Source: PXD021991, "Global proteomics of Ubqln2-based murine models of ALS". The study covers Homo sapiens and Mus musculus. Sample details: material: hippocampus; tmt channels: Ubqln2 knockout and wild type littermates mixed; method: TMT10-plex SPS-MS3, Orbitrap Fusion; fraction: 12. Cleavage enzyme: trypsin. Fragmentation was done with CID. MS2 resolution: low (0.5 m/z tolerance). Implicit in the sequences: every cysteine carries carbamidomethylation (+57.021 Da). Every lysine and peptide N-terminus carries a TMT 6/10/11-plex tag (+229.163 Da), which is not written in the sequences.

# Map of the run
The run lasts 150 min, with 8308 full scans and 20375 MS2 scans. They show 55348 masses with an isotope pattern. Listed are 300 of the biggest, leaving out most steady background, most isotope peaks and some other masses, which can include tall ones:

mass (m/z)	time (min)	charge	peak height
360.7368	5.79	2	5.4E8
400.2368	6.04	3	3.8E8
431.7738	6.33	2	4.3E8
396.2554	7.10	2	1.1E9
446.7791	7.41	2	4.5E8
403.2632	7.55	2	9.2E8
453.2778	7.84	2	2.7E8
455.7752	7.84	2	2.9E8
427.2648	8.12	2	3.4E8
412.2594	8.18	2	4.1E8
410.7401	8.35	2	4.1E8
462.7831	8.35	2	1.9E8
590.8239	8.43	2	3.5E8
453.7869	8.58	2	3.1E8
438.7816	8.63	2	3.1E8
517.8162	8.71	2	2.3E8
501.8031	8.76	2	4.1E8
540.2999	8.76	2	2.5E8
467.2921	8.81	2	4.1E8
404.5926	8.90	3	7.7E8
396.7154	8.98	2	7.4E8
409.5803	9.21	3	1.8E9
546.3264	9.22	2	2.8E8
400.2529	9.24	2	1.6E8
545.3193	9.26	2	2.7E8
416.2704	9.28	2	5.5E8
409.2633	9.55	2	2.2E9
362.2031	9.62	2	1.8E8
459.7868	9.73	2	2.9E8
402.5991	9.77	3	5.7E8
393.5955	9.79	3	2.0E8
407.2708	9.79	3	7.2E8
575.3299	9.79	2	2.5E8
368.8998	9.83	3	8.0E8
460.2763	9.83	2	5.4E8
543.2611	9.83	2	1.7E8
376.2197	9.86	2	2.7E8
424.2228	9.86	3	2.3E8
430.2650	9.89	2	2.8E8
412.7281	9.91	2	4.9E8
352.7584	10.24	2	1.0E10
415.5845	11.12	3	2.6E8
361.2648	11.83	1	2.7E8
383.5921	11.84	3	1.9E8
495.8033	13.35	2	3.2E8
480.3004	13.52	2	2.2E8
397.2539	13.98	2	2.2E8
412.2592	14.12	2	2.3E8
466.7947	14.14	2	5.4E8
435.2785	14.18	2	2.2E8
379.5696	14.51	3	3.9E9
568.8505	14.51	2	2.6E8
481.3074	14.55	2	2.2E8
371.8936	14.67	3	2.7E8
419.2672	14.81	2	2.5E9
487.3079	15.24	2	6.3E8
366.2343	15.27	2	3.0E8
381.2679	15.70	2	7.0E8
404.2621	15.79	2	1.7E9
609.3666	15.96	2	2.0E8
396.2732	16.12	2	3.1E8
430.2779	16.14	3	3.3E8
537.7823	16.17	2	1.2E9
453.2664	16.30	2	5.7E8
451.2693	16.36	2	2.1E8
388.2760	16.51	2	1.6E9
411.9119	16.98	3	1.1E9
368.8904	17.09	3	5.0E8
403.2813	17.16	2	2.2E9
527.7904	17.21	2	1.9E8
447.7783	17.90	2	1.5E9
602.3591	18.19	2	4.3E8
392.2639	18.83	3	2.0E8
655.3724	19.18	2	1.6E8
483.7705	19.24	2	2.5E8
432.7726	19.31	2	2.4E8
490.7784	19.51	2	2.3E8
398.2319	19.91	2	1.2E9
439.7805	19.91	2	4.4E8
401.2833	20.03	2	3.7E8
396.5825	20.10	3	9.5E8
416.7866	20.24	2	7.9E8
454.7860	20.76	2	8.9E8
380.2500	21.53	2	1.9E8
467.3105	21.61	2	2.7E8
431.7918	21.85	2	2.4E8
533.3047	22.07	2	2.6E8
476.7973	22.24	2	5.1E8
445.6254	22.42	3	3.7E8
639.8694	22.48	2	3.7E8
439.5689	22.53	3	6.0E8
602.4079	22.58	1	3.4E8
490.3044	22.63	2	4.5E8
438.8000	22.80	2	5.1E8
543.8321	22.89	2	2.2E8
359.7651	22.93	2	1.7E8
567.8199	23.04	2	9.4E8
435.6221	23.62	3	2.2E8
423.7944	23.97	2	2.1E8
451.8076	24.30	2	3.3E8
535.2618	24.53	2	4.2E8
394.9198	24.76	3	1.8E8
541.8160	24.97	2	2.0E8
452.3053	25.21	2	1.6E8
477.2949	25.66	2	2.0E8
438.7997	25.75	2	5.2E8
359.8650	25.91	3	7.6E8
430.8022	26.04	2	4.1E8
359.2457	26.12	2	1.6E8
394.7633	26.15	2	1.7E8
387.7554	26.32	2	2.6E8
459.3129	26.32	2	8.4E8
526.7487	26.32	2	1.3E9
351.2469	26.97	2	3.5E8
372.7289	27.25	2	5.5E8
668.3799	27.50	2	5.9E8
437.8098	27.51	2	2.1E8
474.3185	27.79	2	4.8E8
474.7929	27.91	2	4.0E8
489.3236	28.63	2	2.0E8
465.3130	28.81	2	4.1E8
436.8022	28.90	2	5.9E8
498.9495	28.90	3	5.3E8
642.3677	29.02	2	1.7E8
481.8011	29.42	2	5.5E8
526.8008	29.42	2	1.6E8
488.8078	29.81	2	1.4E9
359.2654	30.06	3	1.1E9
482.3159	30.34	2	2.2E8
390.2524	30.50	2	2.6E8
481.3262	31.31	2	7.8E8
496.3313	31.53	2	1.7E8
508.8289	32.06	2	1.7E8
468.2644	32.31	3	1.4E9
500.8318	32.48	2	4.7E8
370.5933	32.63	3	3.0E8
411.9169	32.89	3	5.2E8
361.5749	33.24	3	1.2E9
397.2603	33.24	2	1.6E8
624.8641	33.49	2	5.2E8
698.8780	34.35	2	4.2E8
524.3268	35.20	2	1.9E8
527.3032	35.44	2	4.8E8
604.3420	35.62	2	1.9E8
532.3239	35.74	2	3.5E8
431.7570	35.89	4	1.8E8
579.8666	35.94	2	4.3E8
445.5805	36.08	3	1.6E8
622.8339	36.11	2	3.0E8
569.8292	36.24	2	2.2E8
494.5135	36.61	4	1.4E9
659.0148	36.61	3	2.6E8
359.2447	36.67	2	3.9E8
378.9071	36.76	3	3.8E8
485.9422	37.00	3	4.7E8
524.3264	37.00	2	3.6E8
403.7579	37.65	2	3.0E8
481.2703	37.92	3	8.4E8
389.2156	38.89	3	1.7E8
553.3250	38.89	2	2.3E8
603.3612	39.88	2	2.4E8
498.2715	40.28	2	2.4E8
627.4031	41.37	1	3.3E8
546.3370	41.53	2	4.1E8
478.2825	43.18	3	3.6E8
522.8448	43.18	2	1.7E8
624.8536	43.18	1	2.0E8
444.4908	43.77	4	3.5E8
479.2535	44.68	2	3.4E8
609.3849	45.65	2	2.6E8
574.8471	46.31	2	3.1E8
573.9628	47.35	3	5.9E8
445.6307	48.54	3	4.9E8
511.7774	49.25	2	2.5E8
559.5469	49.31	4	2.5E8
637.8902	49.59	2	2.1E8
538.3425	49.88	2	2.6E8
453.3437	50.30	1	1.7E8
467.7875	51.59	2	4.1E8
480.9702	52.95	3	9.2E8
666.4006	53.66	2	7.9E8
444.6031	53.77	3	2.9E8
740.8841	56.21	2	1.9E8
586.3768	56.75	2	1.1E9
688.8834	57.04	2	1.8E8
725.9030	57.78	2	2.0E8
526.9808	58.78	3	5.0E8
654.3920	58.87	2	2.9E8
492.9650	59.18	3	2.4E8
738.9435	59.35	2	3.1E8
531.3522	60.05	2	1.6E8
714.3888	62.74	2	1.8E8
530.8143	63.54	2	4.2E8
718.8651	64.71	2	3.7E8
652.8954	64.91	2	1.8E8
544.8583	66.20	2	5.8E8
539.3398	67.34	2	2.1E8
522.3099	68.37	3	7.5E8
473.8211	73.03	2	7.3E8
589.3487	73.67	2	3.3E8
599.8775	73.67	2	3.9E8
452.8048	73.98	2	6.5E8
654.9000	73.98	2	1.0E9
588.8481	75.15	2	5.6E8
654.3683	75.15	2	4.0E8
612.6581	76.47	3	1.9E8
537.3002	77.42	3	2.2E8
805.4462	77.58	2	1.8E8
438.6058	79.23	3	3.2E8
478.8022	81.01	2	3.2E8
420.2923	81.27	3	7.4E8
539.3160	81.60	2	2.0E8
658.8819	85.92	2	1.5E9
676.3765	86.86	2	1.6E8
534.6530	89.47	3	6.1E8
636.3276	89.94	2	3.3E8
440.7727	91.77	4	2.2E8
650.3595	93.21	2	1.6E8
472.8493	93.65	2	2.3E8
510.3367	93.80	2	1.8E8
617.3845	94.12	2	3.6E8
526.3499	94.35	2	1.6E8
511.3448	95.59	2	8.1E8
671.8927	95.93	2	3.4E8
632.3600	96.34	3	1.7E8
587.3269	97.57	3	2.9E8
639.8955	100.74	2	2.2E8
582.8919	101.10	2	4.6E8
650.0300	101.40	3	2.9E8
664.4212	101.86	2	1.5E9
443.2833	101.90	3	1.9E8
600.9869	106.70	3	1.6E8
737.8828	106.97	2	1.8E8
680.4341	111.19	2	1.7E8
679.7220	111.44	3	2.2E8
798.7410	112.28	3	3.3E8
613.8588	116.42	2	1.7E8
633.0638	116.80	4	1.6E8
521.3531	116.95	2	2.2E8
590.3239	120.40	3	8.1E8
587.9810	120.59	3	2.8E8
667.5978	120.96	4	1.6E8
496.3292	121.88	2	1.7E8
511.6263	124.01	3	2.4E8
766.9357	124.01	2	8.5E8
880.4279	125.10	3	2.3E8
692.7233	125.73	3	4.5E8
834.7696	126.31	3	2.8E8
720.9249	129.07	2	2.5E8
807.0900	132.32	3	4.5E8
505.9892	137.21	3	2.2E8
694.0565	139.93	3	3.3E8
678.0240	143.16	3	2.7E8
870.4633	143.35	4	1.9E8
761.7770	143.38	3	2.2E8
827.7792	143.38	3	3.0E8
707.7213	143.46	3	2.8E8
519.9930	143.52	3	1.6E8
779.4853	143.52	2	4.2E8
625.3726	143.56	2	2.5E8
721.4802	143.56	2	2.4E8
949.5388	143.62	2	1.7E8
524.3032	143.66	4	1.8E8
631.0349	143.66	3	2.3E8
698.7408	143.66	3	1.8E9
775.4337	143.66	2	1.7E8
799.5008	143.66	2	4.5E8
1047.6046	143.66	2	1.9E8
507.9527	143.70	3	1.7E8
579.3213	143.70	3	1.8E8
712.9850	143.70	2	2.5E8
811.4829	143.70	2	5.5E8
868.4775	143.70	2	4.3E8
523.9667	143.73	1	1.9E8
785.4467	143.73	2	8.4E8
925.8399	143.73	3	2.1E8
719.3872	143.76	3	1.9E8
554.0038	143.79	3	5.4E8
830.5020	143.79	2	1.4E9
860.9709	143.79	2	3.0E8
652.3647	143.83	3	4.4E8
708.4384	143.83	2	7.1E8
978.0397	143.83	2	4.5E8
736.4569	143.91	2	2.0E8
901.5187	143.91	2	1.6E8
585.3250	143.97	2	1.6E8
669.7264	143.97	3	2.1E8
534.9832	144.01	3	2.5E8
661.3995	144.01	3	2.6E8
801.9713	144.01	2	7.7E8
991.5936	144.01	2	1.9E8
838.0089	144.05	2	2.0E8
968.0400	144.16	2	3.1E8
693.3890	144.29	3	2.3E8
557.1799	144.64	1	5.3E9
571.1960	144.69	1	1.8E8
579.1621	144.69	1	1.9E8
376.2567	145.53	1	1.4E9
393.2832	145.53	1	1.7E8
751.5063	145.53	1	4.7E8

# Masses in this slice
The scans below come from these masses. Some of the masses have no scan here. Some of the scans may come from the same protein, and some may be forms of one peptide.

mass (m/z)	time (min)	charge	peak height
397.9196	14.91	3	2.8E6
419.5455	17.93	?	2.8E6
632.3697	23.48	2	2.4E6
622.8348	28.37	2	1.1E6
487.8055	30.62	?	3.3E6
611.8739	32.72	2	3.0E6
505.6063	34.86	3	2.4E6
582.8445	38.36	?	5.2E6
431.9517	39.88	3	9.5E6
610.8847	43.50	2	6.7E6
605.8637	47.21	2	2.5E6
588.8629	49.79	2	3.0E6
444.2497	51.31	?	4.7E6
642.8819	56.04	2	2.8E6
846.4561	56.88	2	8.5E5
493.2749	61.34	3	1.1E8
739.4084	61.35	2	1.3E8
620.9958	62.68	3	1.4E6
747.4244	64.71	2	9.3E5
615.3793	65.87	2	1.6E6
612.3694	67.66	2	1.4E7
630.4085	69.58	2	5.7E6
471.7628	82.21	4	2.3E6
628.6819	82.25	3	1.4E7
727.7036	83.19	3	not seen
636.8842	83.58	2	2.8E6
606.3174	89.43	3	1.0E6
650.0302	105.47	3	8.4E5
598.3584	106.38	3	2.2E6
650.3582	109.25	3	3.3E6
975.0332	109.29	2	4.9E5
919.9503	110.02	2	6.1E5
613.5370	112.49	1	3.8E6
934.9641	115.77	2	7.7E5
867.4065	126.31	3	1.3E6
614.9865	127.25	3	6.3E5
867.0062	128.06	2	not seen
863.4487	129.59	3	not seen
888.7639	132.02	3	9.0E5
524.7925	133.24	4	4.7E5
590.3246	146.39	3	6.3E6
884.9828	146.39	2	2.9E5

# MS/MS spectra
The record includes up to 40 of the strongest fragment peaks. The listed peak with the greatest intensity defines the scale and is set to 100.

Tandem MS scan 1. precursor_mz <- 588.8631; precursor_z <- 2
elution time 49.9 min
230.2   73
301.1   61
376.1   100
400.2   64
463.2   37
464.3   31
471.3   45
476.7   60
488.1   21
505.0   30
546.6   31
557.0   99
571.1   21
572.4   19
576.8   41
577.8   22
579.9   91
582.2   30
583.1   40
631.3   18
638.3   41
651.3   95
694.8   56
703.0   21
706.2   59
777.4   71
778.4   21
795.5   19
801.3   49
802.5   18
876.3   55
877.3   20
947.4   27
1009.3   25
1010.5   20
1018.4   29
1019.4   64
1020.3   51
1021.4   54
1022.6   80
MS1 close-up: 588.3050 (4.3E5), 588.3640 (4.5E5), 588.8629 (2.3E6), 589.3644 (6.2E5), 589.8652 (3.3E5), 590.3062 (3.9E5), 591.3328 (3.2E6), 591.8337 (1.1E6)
Peaks accounted for:
376.1 y1 +K
706.2 y4 +CGI
777.4 y5 +A
876.3 y6 +V
301.1 b1 +A
400.2 b2 +V
471.3 b3 +A
631.3 b4 +C
801.3 b6 +GI
579.9 precursor-H2O^2
778.4 y5 isotope
877.3 y6 isotope
Assignment: AVACGIK (confidence 98%)

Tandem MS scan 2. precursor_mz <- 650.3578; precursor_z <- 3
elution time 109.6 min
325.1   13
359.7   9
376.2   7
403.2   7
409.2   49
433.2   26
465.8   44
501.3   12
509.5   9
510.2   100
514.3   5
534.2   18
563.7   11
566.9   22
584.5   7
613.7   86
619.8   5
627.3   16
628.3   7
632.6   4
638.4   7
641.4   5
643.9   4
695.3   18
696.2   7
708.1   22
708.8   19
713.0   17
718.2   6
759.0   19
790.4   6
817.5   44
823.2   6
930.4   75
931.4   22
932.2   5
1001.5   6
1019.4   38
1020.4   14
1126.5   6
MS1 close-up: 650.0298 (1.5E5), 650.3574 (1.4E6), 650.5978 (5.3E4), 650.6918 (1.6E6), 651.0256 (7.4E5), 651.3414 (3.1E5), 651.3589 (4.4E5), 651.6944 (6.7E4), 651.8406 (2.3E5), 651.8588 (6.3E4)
Peaks accounted for:
376.2 y1 +K
433.2 y2 +G
534.2 y3 +T
823.2 y5 +Q(deam)C
1019.4 y7 +PV
510.2 y7^2
566.9 y8^2 +L
718.2 b4
359.7 b4^2
817.5 b5 +V
409.2 b5^2
930.4 b6 +L
465.8 b6^2
514.3 b7^2 +P
1126.5 b8 +V
563.7 b8^2
708.1 b10^2 +Q(deam)C
759.0 b11^2 +T
1001.5 y7-H2O
501.3 y7-H2O^2
713.0 y11-H2O^2
931.4 b6 isotope
1020.4 y7 isotope
Assignment: YNPNVLPVQ(deam)CTGK (confidence 98%)

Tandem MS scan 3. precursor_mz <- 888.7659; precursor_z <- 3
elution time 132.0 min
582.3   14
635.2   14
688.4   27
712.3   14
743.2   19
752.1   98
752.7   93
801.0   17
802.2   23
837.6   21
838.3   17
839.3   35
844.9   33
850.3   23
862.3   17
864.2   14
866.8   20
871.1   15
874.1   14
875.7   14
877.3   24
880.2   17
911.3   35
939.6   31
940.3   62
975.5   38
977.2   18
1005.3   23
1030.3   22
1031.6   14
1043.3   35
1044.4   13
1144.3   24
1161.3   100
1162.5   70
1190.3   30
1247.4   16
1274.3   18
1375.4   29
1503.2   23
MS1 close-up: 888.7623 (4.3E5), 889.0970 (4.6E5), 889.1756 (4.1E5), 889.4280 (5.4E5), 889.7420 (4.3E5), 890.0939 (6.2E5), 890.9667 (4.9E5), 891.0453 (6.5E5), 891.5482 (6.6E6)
Peaks accounted for:
635.2 y5
977.2 y9
1161.3 y11 +PS
712.3 b5
1043.3 b8 +SDE
1190.3 b9 +F
1247.4 b10 +G
1375.4 b11 +Q
688.4 b11^2
752.1 b12^2 +Q
801.0 b13^2 +P
1144.3 y11-NH3
743.2 b12-H2O^2
1044.4 b8 isotope
1162.5 y11 isotope
Assignment: NLGPTSDEFGQQPSGPTSFNNQI (confidence 80%) or another sequence or form (confidence 20%)

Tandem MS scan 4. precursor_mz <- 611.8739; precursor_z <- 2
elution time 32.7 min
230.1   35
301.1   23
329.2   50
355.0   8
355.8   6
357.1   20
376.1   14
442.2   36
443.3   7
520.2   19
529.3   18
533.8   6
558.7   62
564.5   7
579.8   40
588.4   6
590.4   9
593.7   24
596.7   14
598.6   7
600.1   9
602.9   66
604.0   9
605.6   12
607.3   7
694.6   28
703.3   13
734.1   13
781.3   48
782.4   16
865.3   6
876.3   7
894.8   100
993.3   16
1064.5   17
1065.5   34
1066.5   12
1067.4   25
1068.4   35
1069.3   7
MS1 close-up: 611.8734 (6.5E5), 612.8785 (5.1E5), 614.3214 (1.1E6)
Peaks accounted for:
376.1 y1 +K
520.2 y3 +GS
607.3 y4 +S
781.3 y6 +SS
894.8 y7 +I
329.2 b1 +V
442.2 b2 +I
529.3 b3 +S
703.3 b5 +SS
590.4 y4-NH3
876.3 y7-H2O
301.1 a1
588.4 a4
602.9 precursor-H2O^2
443.3 b2 isotope
782.4 y6 isotope
Assignment: VISSSGSK (confidence 99%)

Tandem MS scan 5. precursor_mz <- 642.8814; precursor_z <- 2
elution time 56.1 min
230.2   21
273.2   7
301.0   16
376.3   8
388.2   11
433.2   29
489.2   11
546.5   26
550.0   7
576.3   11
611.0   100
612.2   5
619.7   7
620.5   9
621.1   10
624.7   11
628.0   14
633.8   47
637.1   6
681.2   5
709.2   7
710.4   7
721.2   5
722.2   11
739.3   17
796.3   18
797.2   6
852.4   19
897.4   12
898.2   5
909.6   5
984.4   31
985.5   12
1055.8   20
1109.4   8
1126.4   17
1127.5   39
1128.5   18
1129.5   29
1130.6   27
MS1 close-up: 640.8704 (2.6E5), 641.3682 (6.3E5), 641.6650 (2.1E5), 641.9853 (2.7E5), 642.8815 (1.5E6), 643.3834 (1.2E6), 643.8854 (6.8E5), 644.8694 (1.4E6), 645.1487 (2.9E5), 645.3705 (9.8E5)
Peaks accounted for:
376.3 y1 +K
433.2 y2 +G
546.5 y3 +L
709.2 y4 +Y
796.3 y5 +S
897.4 y6 +T
984.4 y7 +S
301.0 b1 +A
388.2 b2 +S
489.2 b3 +T
576.3 b4 +S
739.3 b5 +Y
852.4 b6 +L
909.6 b7 +G
721.2 b5-H2O
273.2 a1
633.8 precursor-H2O^2
797.2 y5 isotope
898.2 y6 isotope
985.5 y7 isotope
Assignment: ASTSYLGK (confidence 99%)

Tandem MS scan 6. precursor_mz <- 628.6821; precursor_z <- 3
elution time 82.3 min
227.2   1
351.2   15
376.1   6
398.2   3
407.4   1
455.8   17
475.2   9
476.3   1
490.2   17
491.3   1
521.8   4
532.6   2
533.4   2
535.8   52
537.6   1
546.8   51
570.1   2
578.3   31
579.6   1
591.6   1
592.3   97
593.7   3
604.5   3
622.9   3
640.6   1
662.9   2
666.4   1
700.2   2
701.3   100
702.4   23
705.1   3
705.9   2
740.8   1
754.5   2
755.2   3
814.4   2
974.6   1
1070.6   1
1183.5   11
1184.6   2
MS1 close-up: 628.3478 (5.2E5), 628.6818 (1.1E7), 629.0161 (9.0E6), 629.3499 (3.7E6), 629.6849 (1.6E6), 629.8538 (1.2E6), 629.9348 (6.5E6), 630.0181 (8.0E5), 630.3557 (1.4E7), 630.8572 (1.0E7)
Peaks accounted for:
376.1 y1 +K
475.2 y2 +V
604.5 y3 +E
701.3 y4 +P
351.2 y4^2
814.4 y5 +I
398.2 b5^2
455.8 b6^2 +D
535.8 b7^2 +C
1183.5 b8 +I
592.3 b8^2
705.1 b10^2 +PE
755.2 b11^2 +V
476.3 y2 isotope
702.4 y4 isotope
1184.6 b8 isotope
Assignment: VVTHEDCIPEVK (confidence 99%)

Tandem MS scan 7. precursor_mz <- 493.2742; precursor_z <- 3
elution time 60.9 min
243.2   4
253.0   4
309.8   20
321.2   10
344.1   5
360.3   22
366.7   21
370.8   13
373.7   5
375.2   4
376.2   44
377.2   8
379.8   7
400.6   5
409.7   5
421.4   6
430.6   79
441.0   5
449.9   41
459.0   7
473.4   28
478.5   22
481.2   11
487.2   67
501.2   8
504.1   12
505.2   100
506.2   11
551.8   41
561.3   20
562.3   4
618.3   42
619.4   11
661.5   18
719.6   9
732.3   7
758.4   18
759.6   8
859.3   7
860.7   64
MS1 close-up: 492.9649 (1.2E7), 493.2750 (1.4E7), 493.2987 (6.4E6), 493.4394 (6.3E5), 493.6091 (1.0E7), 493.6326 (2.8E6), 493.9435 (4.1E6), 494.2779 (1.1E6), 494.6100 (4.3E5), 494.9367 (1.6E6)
Peaks accounted for:
376.2 y1 +K
505.2 y2 +E
618.3 y3 +I
309.8 y3^2
373.7 y4^2 +Q
501.2 b3 +DGV
661.5 b4 +C
732.3 b5 +A
366.7 b5^2
430.6 b6^2 +Q
487.2 b7^2 +I
551.8 b8^2 +E
478.5 b7-H2O^2
473.4 a3
377.2 y1 isotope
506.2 y2 isotope
619.4 y3 isotope
Assignment: DGVCAQIEK (confidence 99%)

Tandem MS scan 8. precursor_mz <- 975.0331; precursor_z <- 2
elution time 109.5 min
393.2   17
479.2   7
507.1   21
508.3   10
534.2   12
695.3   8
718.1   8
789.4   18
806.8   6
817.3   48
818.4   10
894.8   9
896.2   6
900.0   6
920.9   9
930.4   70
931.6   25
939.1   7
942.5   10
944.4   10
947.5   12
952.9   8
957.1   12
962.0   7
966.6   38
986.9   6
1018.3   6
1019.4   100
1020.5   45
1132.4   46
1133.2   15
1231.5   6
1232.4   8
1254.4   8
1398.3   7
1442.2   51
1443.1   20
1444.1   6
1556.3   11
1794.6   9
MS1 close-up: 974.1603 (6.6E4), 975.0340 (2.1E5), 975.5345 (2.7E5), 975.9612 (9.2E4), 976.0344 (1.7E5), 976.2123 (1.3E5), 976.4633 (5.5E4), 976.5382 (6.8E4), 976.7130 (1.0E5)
Same neutral mass as scan 2, at another charge and at about the same time. Recurring here: that scan's b4, b5, b6, y3 and y7.
Peaks accounted for:
534.2 y3 +TGK
1019.4 y7
1132.4 y8 +L
1231.5 y9 +V
393.2 b1 +Y
507.1 b2 +N
718.1 b4 +PN
817.3 b5 +V
930.4 b6 +L
479.2 a2
789.4 a5
818.4 b5 isotope
1020.5 y7 isotope
1133.2 y8 isotope
Assignment: YNPNVLPVQ(deam)CTGK (confidence 55%) or another sequence or form (confidence 45%)

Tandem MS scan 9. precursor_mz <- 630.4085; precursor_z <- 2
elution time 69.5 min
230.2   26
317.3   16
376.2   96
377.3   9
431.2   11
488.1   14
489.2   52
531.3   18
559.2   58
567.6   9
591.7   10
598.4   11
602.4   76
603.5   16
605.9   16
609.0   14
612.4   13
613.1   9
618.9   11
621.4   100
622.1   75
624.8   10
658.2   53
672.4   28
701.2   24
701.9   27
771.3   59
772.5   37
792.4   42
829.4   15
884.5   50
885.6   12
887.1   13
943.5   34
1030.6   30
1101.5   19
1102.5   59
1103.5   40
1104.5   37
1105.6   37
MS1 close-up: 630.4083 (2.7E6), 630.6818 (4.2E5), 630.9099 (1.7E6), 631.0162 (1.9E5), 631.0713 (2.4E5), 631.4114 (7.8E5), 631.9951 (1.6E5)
Peaks accounted for:
376.2 y1 +K
489.2 y2 +I
602.4 y3 +L
772.5 y5 +AV
829.4 y6 +G
943.5 y7 +N
317.3 b1 +S
431.2 b2 +N
488.1 b3 +G
559.2 b4 +A
658.2 b5 +V
771.3 b6 +L
884.5 b7 +I
531.3 a4
621.4 precursor-H2O^2
377.3 y1 isotope
603.5 y3 isotope
885.6 b7 isotope
Assignment: SNGAVLIK (confidence 99%)

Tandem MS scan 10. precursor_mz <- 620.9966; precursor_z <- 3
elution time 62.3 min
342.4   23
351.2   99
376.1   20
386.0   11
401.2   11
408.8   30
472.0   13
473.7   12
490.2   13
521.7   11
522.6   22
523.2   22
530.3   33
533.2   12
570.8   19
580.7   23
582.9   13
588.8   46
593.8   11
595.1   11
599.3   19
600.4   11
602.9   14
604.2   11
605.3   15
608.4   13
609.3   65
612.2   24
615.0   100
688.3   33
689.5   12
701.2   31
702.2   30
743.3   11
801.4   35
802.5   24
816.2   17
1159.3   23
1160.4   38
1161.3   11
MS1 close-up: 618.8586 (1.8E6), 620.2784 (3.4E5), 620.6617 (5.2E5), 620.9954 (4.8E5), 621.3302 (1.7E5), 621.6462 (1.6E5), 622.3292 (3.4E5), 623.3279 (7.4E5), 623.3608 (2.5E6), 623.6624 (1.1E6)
Peaks accounted for:
376.1 y1 +K
490.2 y2 +N
604.2 y3 +N
701.2 y4 +P
351.2 y4^2
816.2 y5 +D
408.8 y5^2
530.3 y7^2 +NE
688.3 b4
801.4 b5 +I
401.2 b5^2
522.6 b7^2 +NE
1159.3 b8 +D
580.7 b8^2
472.0 y2-H2O
689.5 b4 isotope
Assignment: CNAIINEDPNNK with an M+1 precursor (confidence 90%)

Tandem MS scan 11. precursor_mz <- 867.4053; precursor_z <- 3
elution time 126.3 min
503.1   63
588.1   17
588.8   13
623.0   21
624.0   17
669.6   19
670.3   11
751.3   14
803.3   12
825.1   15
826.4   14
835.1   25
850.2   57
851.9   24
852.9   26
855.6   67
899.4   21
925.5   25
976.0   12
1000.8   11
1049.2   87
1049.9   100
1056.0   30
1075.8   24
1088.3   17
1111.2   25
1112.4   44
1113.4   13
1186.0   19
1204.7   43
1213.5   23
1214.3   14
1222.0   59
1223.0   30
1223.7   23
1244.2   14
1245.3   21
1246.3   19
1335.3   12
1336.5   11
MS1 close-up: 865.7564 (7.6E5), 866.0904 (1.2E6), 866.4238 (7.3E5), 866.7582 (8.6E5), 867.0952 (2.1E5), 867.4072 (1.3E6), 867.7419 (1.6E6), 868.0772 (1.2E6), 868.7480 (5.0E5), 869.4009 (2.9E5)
Peaks accounted for: no assignments
Assignment: no reliable match

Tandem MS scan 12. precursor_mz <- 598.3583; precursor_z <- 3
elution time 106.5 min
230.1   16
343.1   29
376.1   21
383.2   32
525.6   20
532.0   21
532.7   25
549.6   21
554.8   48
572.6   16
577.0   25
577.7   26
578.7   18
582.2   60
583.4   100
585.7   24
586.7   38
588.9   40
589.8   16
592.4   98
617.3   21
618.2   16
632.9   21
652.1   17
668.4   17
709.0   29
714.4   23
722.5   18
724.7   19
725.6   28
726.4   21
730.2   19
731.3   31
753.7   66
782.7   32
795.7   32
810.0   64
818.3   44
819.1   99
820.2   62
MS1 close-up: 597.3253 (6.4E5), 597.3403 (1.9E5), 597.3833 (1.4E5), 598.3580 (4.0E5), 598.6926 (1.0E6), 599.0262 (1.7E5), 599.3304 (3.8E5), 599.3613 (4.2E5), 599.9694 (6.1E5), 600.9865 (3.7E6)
Peaks accounted for:
617.3 y6
730.2 y7 +L
554.8 y11^2
632.9 y12^2 +R
532.7 b8^2
588.9 b9^2 +L
753.7 b13^2
810.0 b14^2 +L
668.4 b4-NH3
652.1 b11-H2O^2
343.1 b1 or b4^2
592.4 precursor-H2O^3
Assignment: LGERPPALLGSQGLR (confidence 99%)

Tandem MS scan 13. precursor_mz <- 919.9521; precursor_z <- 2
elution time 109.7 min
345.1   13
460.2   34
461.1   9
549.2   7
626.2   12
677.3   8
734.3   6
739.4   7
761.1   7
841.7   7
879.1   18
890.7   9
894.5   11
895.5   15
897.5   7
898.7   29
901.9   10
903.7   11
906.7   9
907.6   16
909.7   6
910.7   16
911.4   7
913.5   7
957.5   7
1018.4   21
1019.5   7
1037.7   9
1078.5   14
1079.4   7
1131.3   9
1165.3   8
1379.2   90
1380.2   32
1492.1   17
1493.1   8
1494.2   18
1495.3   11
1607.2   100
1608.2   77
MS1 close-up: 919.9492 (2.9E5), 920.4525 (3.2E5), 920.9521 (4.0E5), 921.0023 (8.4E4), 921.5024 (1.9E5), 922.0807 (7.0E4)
Peaks accounted for:
460.2 y4
761.1 y7 +SVD
345.1 b1 +D
549.2 b3 +GF
677.3 b4 +Q
734.3 b5 +G
894.5 b6 +C
1078.5 b8 +LA
1165.3 b9 +S
1379.2 b11 +VD
910.7 precursor-H2O^2
461.1 y4 isotope
1079.4 b8 isotope
1380.2 b11 isotope
Assignment: DGFQGCLASVDLN(deam)GR (confidence 95%)

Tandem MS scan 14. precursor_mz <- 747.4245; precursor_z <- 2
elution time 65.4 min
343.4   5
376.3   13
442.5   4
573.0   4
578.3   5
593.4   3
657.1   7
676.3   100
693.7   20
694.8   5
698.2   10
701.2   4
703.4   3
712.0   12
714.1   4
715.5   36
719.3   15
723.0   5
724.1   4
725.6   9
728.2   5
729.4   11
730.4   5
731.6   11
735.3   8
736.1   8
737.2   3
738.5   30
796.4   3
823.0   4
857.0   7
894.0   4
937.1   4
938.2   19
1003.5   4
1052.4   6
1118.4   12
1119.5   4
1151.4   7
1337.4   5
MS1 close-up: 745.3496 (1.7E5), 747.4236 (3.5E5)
Peaks accounted for:
376.3 y1 +K
1052.4 y7
1151.4 y8 +V
343.4 b1 +L
1003.5 b7
1118.4 b8 +D
738.5 precursor-H2O^2
1119.5 b8 isotope
Assignment: LVMNQSTDK (confidence 90%)

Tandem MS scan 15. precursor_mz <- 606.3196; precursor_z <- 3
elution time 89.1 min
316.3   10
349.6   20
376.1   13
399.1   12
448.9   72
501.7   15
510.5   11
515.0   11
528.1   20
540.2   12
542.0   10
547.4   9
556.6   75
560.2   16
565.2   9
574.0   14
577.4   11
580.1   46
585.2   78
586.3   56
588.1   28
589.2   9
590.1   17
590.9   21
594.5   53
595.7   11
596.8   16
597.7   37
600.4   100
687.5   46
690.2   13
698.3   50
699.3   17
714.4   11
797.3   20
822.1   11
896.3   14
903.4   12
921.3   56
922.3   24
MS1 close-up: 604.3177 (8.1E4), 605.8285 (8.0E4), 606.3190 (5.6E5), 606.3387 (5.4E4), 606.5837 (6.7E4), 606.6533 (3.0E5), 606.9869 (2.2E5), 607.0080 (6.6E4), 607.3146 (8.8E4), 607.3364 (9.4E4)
Peaks accounted for: no assignments
Assignment: unidentified

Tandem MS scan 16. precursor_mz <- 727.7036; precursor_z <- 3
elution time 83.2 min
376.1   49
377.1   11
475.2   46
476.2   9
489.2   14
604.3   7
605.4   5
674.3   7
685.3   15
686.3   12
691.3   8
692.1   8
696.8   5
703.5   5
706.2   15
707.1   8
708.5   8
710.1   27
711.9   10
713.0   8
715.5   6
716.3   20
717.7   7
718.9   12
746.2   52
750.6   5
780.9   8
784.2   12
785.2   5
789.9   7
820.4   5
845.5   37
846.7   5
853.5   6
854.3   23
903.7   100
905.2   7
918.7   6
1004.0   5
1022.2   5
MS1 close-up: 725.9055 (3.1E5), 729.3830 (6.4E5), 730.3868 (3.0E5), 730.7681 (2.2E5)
Peaks accounted for:
376.1 y1 +K
475.2 y2 +V
604.3 y3 +E
691.3 y4 +S
820.4 y5 +E
846.7 y13^2
489.2 b2 +CV
685.3 b4 +PV
784.2 b5 +V
746.2 b11^2
854.3 b13^2 +SE
903.7 b14^2 +V
674.3 y4-NH3
377.1 y1 isotope
476.2 y2 isotope
785.2 b5 isotope
Assignment: CVPVVCDSSQESEVK (confidence 99%)

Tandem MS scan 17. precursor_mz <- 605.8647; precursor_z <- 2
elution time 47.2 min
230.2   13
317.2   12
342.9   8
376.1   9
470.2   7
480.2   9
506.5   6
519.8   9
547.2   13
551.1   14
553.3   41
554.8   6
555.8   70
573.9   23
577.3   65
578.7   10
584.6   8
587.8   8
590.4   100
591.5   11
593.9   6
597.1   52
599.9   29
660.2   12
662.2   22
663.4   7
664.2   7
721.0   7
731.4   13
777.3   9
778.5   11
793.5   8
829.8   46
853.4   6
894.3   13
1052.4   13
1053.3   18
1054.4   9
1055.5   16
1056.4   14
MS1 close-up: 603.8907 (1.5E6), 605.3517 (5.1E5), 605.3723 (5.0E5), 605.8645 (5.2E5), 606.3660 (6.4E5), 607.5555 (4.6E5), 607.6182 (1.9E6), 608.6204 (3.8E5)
Peaks accounted for:
376.1 y1 +K
547.2 y3 +NG
660.2 y4 +L
731.4 y5 +A
894.3 y6 +Y
317.2 b1 +S
480.2 b2 +Y
551.1 b3 +A
778.5 b5 +LN
597.1 precursor-H2O^2
Assignment: SYALNGK (confidence 99%)

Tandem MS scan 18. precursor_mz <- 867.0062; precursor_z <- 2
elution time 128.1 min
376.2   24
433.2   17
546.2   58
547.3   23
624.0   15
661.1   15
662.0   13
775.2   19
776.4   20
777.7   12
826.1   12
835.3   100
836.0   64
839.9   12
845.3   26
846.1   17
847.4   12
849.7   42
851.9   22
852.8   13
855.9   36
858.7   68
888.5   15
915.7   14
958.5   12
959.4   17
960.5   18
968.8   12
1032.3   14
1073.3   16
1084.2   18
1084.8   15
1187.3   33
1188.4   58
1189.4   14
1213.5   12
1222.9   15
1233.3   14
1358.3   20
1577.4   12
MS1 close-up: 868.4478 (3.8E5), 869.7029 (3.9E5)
Peaks accounted for:
376.2 y1 +K
546.2 y3 +AV
845.3 y6 +ALD
958.5 y7 +I
775.2 b5
888.5 b6 +I
959.4 b7 +A
1187.3 b9 +LD
661.1 b4 or y4
858.7 precursor-NH3^2
547.3 y3 isotope
846.1 y6 isotope
Assignment: SLACNIALDAVK (confidence 98%)

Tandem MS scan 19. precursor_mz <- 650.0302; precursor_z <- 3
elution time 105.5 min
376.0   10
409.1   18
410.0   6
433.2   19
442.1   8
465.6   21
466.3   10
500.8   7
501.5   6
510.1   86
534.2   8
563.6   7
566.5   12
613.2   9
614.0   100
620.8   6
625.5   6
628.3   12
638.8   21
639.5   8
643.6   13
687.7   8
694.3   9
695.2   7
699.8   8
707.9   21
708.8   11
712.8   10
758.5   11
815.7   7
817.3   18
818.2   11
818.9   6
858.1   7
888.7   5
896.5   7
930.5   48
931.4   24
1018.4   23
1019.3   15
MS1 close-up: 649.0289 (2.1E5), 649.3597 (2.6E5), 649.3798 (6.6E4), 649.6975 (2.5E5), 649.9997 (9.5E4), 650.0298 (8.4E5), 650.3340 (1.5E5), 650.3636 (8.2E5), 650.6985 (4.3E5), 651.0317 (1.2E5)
Against scan 2, the neutral mass is about 0.98 Da lighter. Shared peaks include scan 2's b6, b6^2, b10^2, y1, y2, y3, y7^2 and y8^2.
Peaks accounted for:
376.0 y1 +K
433.2 y2 +G
534.2 y3 +T
694.3 y4 +C
1018.4 y7 +PVQ
510.1 y7^2
566.5 y8^2 +L
817.3 b5
930.5 b6 +L
465.6 b6^2
628.3 b9^2 +PVQ
707.9 b10^2 +C
758.5 b11^2 +T
500.8 y7-H2O^2
818.2 b5 isotope
931.4 b6 isotope
1019.3 y7 isotope
Assignment: YNPNVLPVQCTGK (confidence 99%)

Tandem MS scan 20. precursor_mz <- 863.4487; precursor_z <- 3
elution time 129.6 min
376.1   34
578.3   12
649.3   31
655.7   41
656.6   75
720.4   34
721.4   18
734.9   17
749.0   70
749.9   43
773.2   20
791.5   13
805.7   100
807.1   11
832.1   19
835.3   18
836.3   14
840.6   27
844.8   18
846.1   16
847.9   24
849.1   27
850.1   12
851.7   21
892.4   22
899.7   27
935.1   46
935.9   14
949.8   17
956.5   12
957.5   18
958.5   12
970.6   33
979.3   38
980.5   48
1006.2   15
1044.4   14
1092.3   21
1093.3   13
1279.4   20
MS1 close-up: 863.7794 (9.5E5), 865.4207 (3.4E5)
Peaks accounted for:
376.1 y1 +K
578.3 y3 +SD
649.3 y4 +A
720.4 y5 +A
835.3 y6 +N(deam)
892.4 y7 +G
979.3 y8 +S
1092.3 y9 +I
773.2 b5
957.5 b7 +AI
1044.4 b8 +S
655.7 b10^2 +HE
749.0 b11^2 +W
805.7 b12^2 +I
849.1 b13^2 +S
935.1 b15^2 +GN(deam)
970.6 b16^2 +A
1006.2 b17^2 +A
721.4 y5 isotope
958.5 b7 isotope
1093.3 y9 isotope
Assignment: ITAEEAISHEWISGN(deam)AASDK (confidence 98%)

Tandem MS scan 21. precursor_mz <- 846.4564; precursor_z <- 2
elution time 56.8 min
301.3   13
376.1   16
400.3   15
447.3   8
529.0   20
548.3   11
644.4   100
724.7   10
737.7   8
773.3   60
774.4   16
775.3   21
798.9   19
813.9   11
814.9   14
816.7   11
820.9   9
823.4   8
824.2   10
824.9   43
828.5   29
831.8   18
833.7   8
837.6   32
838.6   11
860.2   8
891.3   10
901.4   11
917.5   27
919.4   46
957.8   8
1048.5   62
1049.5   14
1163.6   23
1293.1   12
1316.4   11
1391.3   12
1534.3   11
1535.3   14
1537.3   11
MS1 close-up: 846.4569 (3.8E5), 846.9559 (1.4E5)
Peaks accounted for:
376.1 y1 +K
447.3 y2 +A
548.3 y3 +T
773.3 y5 +PQ
860.2 y6 +S
917.5 y7 +G
1048.5 y8 +M
1163.6 y9 +D
301.3 b1 +A
400.3 b2 +V
644.4 b4 +ED
775.3 b5 +M
919.4 b7 +GS
1316.4 b11
901.4 b7-H2O
837.6 precursor-H2O^2
774.4 y5 isotope
1049.5 y8 isotope
Assignment: AVEDMGSPQTAK (confidence 99%)

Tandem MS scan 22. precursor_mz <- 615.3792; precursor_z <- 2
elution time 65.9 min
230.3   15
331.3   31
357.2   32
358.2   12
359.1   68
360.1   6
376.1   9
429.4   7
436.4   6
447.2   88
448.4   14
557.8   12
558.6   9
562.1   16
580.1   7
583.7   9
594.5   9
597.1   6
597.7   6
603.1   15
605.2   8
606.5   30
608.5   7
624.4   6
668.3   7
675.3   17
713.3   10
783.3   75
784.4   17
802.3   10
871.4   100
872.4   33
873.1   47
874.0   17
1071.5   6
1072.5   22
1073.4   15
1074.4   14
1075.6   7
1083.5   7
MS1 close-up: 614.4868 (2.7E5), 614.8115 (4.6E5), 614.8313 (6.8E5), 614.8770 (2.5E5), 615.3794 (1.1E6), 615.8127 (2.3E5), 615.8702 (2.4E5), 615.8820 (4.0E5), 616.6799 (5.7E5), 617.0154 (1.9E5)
Peaks accounted for:
376.1 y1 +K
447.2 y2 +A
562.1 y3 +D
675.3 y4 +L
871.4 y6 +PV
436.4 y6^2
359.1 b1 +E
668.3 b4 +PVL
783.3 b5 +D
331.3 a1
606.5 precursor-H2O^2
360.1 b1 isotope
784.4 b5 isotope
872.4 y6 isotope
Assignment: EPVLDAK (confidence 95%)

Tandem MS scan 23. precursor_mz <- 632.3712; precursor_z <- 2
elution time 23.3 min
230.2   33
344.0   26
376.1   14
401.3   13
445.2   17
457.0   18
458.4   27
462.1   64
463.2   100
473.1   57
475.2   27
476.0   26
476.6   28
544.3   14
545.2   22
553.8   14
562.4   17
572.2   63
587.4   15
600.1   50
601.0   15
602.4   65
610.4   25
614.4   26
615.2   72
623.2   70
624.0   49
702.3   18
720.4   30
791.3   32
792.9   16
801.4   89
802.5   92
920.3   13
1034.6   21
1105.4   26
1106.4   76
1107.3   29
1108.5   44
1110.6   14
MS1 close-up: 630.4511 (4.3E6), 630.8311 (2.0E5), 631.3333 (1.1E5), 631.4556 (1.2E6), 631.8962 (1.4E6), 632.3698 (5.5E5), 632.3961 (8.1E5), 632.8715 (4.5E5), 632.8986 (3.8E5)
Peaks accounted for:
376.1 y1 +K
463.2 y2 +S
562.4 y3 +V
720.4 y5 +SA
791.3 y6 +A
920.3 y7 +E
344.0 b1 +N
473.1 b2 +E
544.3 b3 +A
702.3 b5 +SA
801.4 b6 +V
545.2 y3-NH3
445.2 a2 or y2-H2O
623.2 precursor-H2O^2
Assignment: NEASAVSK (confidence 98%)

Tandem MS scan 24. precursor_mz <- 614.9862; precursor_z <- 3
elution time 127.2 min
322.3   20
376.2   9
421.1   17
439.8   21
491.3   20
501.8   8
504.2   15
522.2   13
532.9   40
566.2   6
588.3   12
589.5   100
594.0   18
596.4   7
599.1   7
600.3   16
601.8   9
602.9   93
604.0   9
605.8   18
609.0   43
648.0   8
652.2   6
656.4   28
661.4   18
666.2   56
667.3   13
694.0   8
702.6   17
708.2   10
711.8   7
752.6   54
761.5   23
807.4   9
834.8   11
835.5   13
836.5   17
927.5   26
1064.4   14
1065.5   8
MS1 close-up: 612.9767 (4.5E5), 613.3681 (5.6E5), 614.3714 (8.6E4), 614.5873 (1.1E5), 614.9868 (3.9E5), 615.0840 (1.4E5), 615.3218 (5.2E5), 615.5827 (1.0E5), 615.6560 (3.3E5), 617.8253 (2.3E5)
Peaks accounted for:
421.1 y3 +VFR
522.2 y4 +T
666.2 y6 +GS
836.5 y8 +GI
708.2 b4
807.4 b5 +V
439.8 b6^2 +A
1064.4 b8 +EG
532.9 b8^2
589.5 b9^2 +I
661.4 b11^2 +GS
711.8 b12^2 +T
761.5 b13^2 +V
834.8 b14^2 +F
652.2 b11-H2O^2
752.6 b13-H2O^2
504.2 b7^2 or y4-H2O
609.0 precursor-H2O^3
667.3 y6 isotope
1065.5 b8 isotope
Assignment: GEYEVAEGIGSTVFR (confidence 99%)

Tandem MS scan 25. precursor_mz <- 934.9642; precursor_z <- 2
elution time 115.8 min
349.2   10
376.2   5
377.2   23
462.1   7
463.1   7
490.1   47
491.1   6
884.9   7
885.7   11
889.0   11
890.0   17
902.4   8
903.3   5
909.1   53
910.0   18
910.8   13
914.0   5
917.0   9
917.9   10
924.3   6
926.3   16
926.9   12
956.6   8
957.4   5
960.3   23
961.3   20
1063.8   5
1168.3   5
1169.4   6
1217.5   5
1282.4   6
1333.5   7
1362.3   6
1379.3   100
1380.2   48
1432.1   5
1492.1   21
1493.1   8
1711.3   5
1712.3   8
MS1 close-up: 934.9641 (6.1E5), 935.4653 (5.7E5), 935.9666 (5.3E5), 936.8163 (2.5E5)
Peaks accounted for:
909.1 y8
1168.3 y11 +SGD
1282.4 y12 +N
1379.3 y13 +P
377.2 b1 +F
490.1 b2 +L
960.3 b7
349.2 a1
462.1 a2
926.9 precursor-NH3^2
491.1 b2 isotope
910.0 y8 isotope
1380.2 y13 isotope
Assignment: FLPNSGDSTLAMCAR (confidence 90%)

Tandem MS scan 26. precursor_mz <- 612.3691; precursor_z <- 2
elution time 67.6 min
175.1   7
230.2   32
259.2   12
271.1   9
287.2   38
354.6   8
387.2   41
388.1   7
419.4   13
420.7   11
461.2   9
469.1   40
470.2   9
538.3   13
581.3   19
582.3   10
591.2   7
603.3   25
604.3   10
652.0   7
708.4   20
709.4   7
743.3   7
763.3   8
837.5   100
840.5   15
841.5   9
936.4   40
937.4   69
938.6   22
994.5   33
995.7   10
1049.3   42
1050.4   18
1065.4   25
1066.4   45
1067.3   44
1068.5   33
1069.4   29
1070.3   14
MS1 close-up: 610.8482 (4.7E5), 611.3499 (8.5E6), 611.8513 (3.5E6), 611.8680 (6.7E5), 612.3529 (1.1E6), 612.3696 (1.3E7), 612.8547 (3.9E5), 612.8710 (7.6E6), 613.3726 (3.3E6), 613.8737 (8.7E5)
Peaks accounted for:
175.1 y1 +R
387.2 y3 +VI
743.3 y7
840.5 y8 +P
420.7 y8^2
937.4 y9 +P
469.1 y9^2
287.2 b1 +G
538.3 b4 +PPG
708.4 b6 +AV
837.5 b7 +E
936.4 b8 +V
1049.3 b9 +I
271.1 y2-NH3
591.2 b5-H2O
259.2 a1
581.3 a5
603.3 precursor-H2O^2
388.1 y3 isotope
709.4 b6 isotope
841.5 y8 isotope
938.6 y9 isotope
1050.4 b9 isotope
Assignment: GPPGAVEVIR (confidence 99%)

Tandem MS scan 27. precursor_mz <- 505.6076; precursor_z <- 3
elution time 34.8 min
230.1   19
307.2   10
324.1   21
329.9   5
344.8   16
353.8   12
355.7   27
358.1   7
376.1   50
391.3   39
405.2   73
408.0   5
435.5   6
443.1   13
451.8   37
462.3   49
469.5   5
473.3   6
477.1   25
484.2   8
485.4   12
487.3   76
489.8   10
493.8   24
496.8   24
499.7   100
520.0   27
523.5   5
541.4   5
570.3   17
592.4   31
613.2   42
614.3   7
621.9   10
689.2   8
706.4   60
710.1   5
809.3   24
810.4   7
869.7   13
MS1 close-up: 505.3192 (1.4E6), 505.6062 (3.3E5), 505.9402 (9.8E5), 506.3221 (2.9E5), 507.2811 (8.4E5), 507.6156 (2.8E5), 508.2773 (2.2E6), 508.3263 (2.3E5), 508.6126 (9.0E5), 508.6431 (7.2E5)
Peaks accounted for:
376.1 y1 +K
477.1 y2 +T
592.4 y3 +D
706.4 y4 +N
353.8 y4^2
451.8 y6^2 +PV
613.2 b3 +HMD
307.2 b3^2
710.1 b4 +P
355.7 b4^2
809.3 b5 +V
405.2 b5^2
462.3 b6^2 +N
520.0 b7^2 +D
570.3 b8^2 +T
358.1 y1-H2O
344.8 y4-H2O^2
499.7 precursor-H2O^3
614.3 b3 isotope
810.4 b5 isotope
Assignment: HMDPVNDTK (confidence 99%)

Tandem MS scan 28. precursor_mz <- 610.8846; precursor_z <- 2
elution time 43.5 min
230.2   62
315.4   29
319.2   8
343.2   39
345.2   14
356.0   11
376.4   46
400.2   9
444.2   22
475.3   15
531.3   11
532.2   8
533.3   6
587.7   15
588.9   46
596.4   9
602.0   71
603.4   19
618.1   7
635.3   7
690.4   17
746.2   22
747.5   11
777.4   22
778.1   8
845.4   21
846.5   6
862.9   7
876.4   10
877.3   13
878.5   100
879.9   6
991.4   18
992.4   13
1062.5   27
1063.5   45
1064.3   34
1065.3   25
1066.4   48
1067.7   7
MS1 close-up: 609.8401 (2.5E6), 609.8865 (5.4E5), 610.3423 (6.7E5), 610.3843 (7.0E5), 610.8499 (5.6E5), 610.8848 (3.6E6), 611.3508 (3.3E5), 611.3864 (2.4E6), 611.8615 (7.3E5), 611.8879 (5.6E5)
Peaks accounted for:
376.4 y1 +K
475.3 y2 +V
603.4 y3 +Q
690.4 y4 +S
777.4 y5 +S
878.5 y6 +T
343.2 b1 +I
444.2 b2 +T
531.3 b3 +S
746.2 b5 +SQ
845.4 b6 +V
602.0 precursor-H2O^2
846.5 b6 isotope
Assignment: ITSSQVK (confidence 98%)

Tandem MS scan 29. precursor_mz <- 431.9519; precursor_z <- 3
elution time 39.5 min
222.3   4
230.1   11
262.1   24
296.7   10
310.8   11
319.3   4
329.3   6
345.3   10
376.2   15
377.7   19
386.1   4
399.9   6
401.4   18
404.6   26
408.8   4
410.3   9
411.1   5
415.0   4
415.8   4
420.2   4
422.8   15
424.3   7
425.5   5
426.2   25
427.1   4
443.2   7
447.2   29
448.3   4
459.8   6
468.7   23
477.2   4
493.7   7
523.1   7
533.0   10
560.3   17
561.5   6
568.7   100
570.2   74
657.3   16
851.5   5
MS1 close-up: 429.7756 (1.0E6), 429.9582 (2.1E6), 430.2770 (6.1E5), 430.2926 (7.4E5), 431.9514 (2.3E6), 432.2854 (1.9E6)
Peaks accounted for:
376.2 y1 +K
447.2 y2 +A
560.3 y3 +L
657.3 y4 +P
329.3 y4^2
377.7 y5^2 +P
851.5 y6 +P
443.2 b2 +GR
319.3 b4^2 +PP
424.3 b6^2 +PL
459.8 b7^2 +A
523.1 b3-NH3
448.3 y2 isotope
Assignment: GRPPPLAK (confidence 99%)

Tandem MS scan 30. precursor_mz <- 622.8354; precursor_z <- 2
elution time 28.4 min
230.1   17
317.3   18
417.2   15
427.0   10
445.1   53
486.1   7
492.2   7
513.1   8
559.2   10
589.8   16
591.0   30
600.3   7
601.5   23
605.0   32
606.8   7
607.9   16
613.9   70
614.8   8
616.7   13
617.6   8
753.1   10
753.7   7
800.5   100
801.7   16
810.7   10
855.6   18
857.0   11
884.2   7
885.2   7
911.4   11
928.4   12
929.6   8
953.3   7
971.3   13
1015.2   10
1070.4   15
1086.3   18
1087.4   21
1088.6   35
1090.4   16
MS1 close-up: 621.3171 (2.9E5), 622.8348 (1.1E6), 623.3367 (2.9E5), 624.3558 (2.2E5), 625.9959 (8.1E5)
Peaks accounted for:
492.2 y4
800.5 y7 +PPN
928.4 y8 +Q
317.3 b1 +S
445.1 b2 +Q
753.1 b5 +PPN
884.2 b6 +M
971.3 b7 +S
1070.4 b8 +V
911.4 y8-NH3
427.0 b2-H2O
953.3 b7-H2O
417.2 a2
613.9 precursor-H2O^2
929.6 y8 isotope
Assignment: SQPPNMSVR (confidence 99%)

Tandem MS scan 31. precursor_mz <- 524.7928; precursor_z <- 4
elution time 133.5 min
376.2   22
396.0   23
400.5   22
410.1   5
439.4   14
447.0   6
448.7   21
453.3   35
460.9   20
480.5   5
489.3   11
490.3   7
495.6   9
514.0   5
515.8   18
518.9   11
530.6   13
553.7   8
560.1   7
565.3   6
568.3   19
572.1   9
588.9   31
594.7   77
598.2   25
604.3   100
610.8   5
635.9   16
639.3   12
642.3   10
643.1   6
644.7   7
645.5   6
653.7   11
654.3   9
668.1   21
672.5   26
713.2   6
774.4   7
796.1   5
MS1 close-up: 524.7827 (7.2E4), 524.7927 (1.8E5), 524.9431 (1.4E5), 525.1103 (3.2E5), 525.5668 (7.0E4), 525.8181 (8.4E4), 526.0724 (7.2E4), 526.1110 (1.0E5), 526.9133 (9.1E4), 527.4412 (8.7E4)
Peaks accounted for:
376.2 y1 +K
489.3 y2 +I
439.4 y6^2
588.9 y9^2 +GEI
639.3 y10^2 +T
553.7 b9^2
653.7 b11^2 +IS
Assignment: VTNGAFTGEISPGM(ox)IK (confidence 98%)

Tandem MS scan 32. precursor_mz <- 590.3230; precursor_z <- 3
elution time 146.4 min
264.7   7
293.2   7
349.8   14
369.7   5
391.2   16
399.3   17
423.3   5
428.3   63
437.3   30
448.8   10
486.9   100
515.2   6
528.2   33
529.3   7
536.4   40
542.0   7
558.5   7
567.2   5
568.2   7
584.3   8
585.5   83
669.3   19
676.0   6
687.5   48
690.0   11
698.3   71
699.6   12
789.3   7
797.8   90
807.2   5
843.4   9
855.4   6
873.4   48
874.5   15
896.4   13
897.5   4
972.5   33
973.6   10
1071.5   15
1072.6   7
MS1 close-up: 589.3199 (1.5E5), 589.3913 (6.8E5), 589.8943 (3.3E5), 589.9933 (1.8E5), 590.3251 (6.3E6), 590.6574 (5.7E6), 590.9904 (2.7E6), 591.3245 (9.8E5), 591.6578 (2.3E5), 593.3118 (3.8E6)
Peaks accounted for:
391.2 y3 +SER
528.2 y4 +H
264.7 y4^2
293.2 y5^2 +G
698.3 y6 +L
349.8 y6^2
399.3 y7^2 +V
896.4 y8 +V
448.8 y8^2
542.0 y9^2 +W
515.2 b3 +DLG
873.4 b6 +ATW
437.3 b6^2
972.5 b7 +V
486.9 b7^2
1071.5 b8 +V
536.4 b8^2
690.0 b11^2 +LGH
797.8 b13^2 +SE
567.2 y5-H2O
669.3 b5-H2O
855.4 b6-H2O
529.3 y4 isotope
874.5 b6 isotope
897.5 y8 isotope
973.6 b7 isotope
1072.6 b8 isotope
Assignment: DLGATWVVLGHSER (confidence 99%)

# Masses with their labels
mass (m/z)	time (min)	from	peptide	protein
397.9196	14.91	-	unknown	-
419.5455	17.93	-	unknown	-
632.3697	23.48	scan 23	NEASAVSK	Atrx
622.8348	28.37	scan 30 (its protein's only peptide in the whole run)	SQPPNMSVR	Myt1l (rests on one peptide)
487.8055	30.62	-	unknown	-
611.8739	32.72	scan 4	VISSSGSK	Macf1
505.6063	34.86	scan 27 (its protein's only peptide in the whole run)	HMDPVNDTK	Arhgap39 (rests on one peptide)
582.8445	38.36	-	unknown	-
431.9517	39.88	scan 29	GRPPPLAK	Fam171b
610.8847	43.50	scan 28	ITSSQVK	Vps8
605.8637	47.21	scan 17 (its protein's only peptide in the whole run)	SYALNGK	Rmdn3 (rests on one peptide)
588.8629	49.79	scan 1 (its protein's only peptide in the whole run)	AVACGIK	Akap17a (rests on one peptide)
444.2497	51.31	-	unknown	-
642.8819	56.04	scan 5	ASTSYLGK	Plekhm2
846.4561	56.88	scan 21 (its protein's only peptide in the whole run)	AVEDMGSPQTAK	Cluh (rests on one peptide)
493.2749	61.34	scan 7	DGVCAQIEK	Camkv
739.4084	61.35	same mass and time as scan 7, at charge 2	DGVCAQIEK	Camkv
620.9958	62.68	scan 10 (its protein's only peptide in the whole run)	CNAIINEDPNNK with an M+1 precursor	Kif1a (rests on one peptide)
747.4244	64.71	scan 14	LVMNQSTDK	Atrx
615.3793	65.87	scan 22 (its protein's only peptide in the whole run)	EPVLDAK	Commd6 (rests on one peptide)
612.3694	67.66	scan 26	GPPGAVEVIR	Nrxn2
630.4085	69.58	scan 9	SNGAVLIK	Fam171b
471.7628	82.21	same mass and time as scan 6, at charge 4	VVTHEDCIPEVK	Itpr1
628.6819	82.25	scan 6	VVTHEDCIPEVK	Itpr1
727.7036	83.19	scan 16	CVPVVCDSSQESEVK	Dhrs1
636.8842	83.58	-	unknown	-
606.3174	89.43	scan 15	unknown	-
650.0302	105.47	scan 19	YNPNVLPVQCTGK	Atp1b1
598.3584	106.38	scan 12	LGERPPALLGSQGLR	Nrxn2
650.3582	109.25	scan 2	YNPNVLPVQ(deam)CTGK	Atp1b1
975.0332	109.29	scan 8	YNPNVLPVQ(deam)CTGK (uncertain)	Atp1b1, if the peptide is right
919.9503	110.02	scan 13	DGFQGCLASVDLN(deam)GR	Nrxn2 (or a close relative)
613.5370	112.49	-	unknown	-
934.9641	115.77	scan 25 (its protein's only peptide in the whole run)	FLPNSGDSTLAMCAR	Dcaf8 (rests on one peptide)
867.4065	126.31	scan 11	unknown	-
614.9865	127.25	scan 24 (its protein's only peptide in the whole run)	GEYEVAEGIGSTVFR	Btbd10 (rests on one peptide)
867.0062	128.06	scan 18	SLACNIALDAVK	Cct3
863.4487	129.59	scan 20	ITAEEAISHEWISGN(deam)AASDK	Camkv
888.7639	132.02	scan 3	NLGPTSDEFGQQPSGPTSFNNQI (uncertain)	Synpr (or a close relative), if the peptide is right
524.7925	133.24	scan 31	VTNGAFTGEISPGM(ox)IK	Tpi1
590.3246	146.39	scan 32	DLGATWVVLGHSER	Tpi1
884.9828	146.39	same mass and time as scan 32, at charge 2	DLGATWVVLGHSER	Tpi1

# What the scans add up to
- Scans 7 and 20: 2 peptides of CaM kinase-like vesicle-associated protein (Camkv, Q3UHL1). These scans cover residues 275-294 and 298-306 of its 512 residues.
- Scans 9 and 29: 2 peptides of Protein FAM171B (Fam171b, Q14CH0). These scans cover residues 120-127 and 798-805 of its 825 residues.
- Scans 12, 13 and 26: 3 peptides of Neurexin-2 (Nrxn2, E9Q7X7). These scans cover residues 184-198, 1060-1074 and 1619-1628 of its 1710 residues. 1 of the peptides could also come from a close relative.
- Scans 14 and 23: 2 peptides of Transcriptional regulator ATRX (Atrx, Q61687). These scans cover residues 38-46 and 1711-1718 of its 2476 residues.
- Scans 31 and 32: 2 peptides of Triosephosphate isomerase (Tpi1, P17751). These scans cover residues 70-99 of its 249 residues.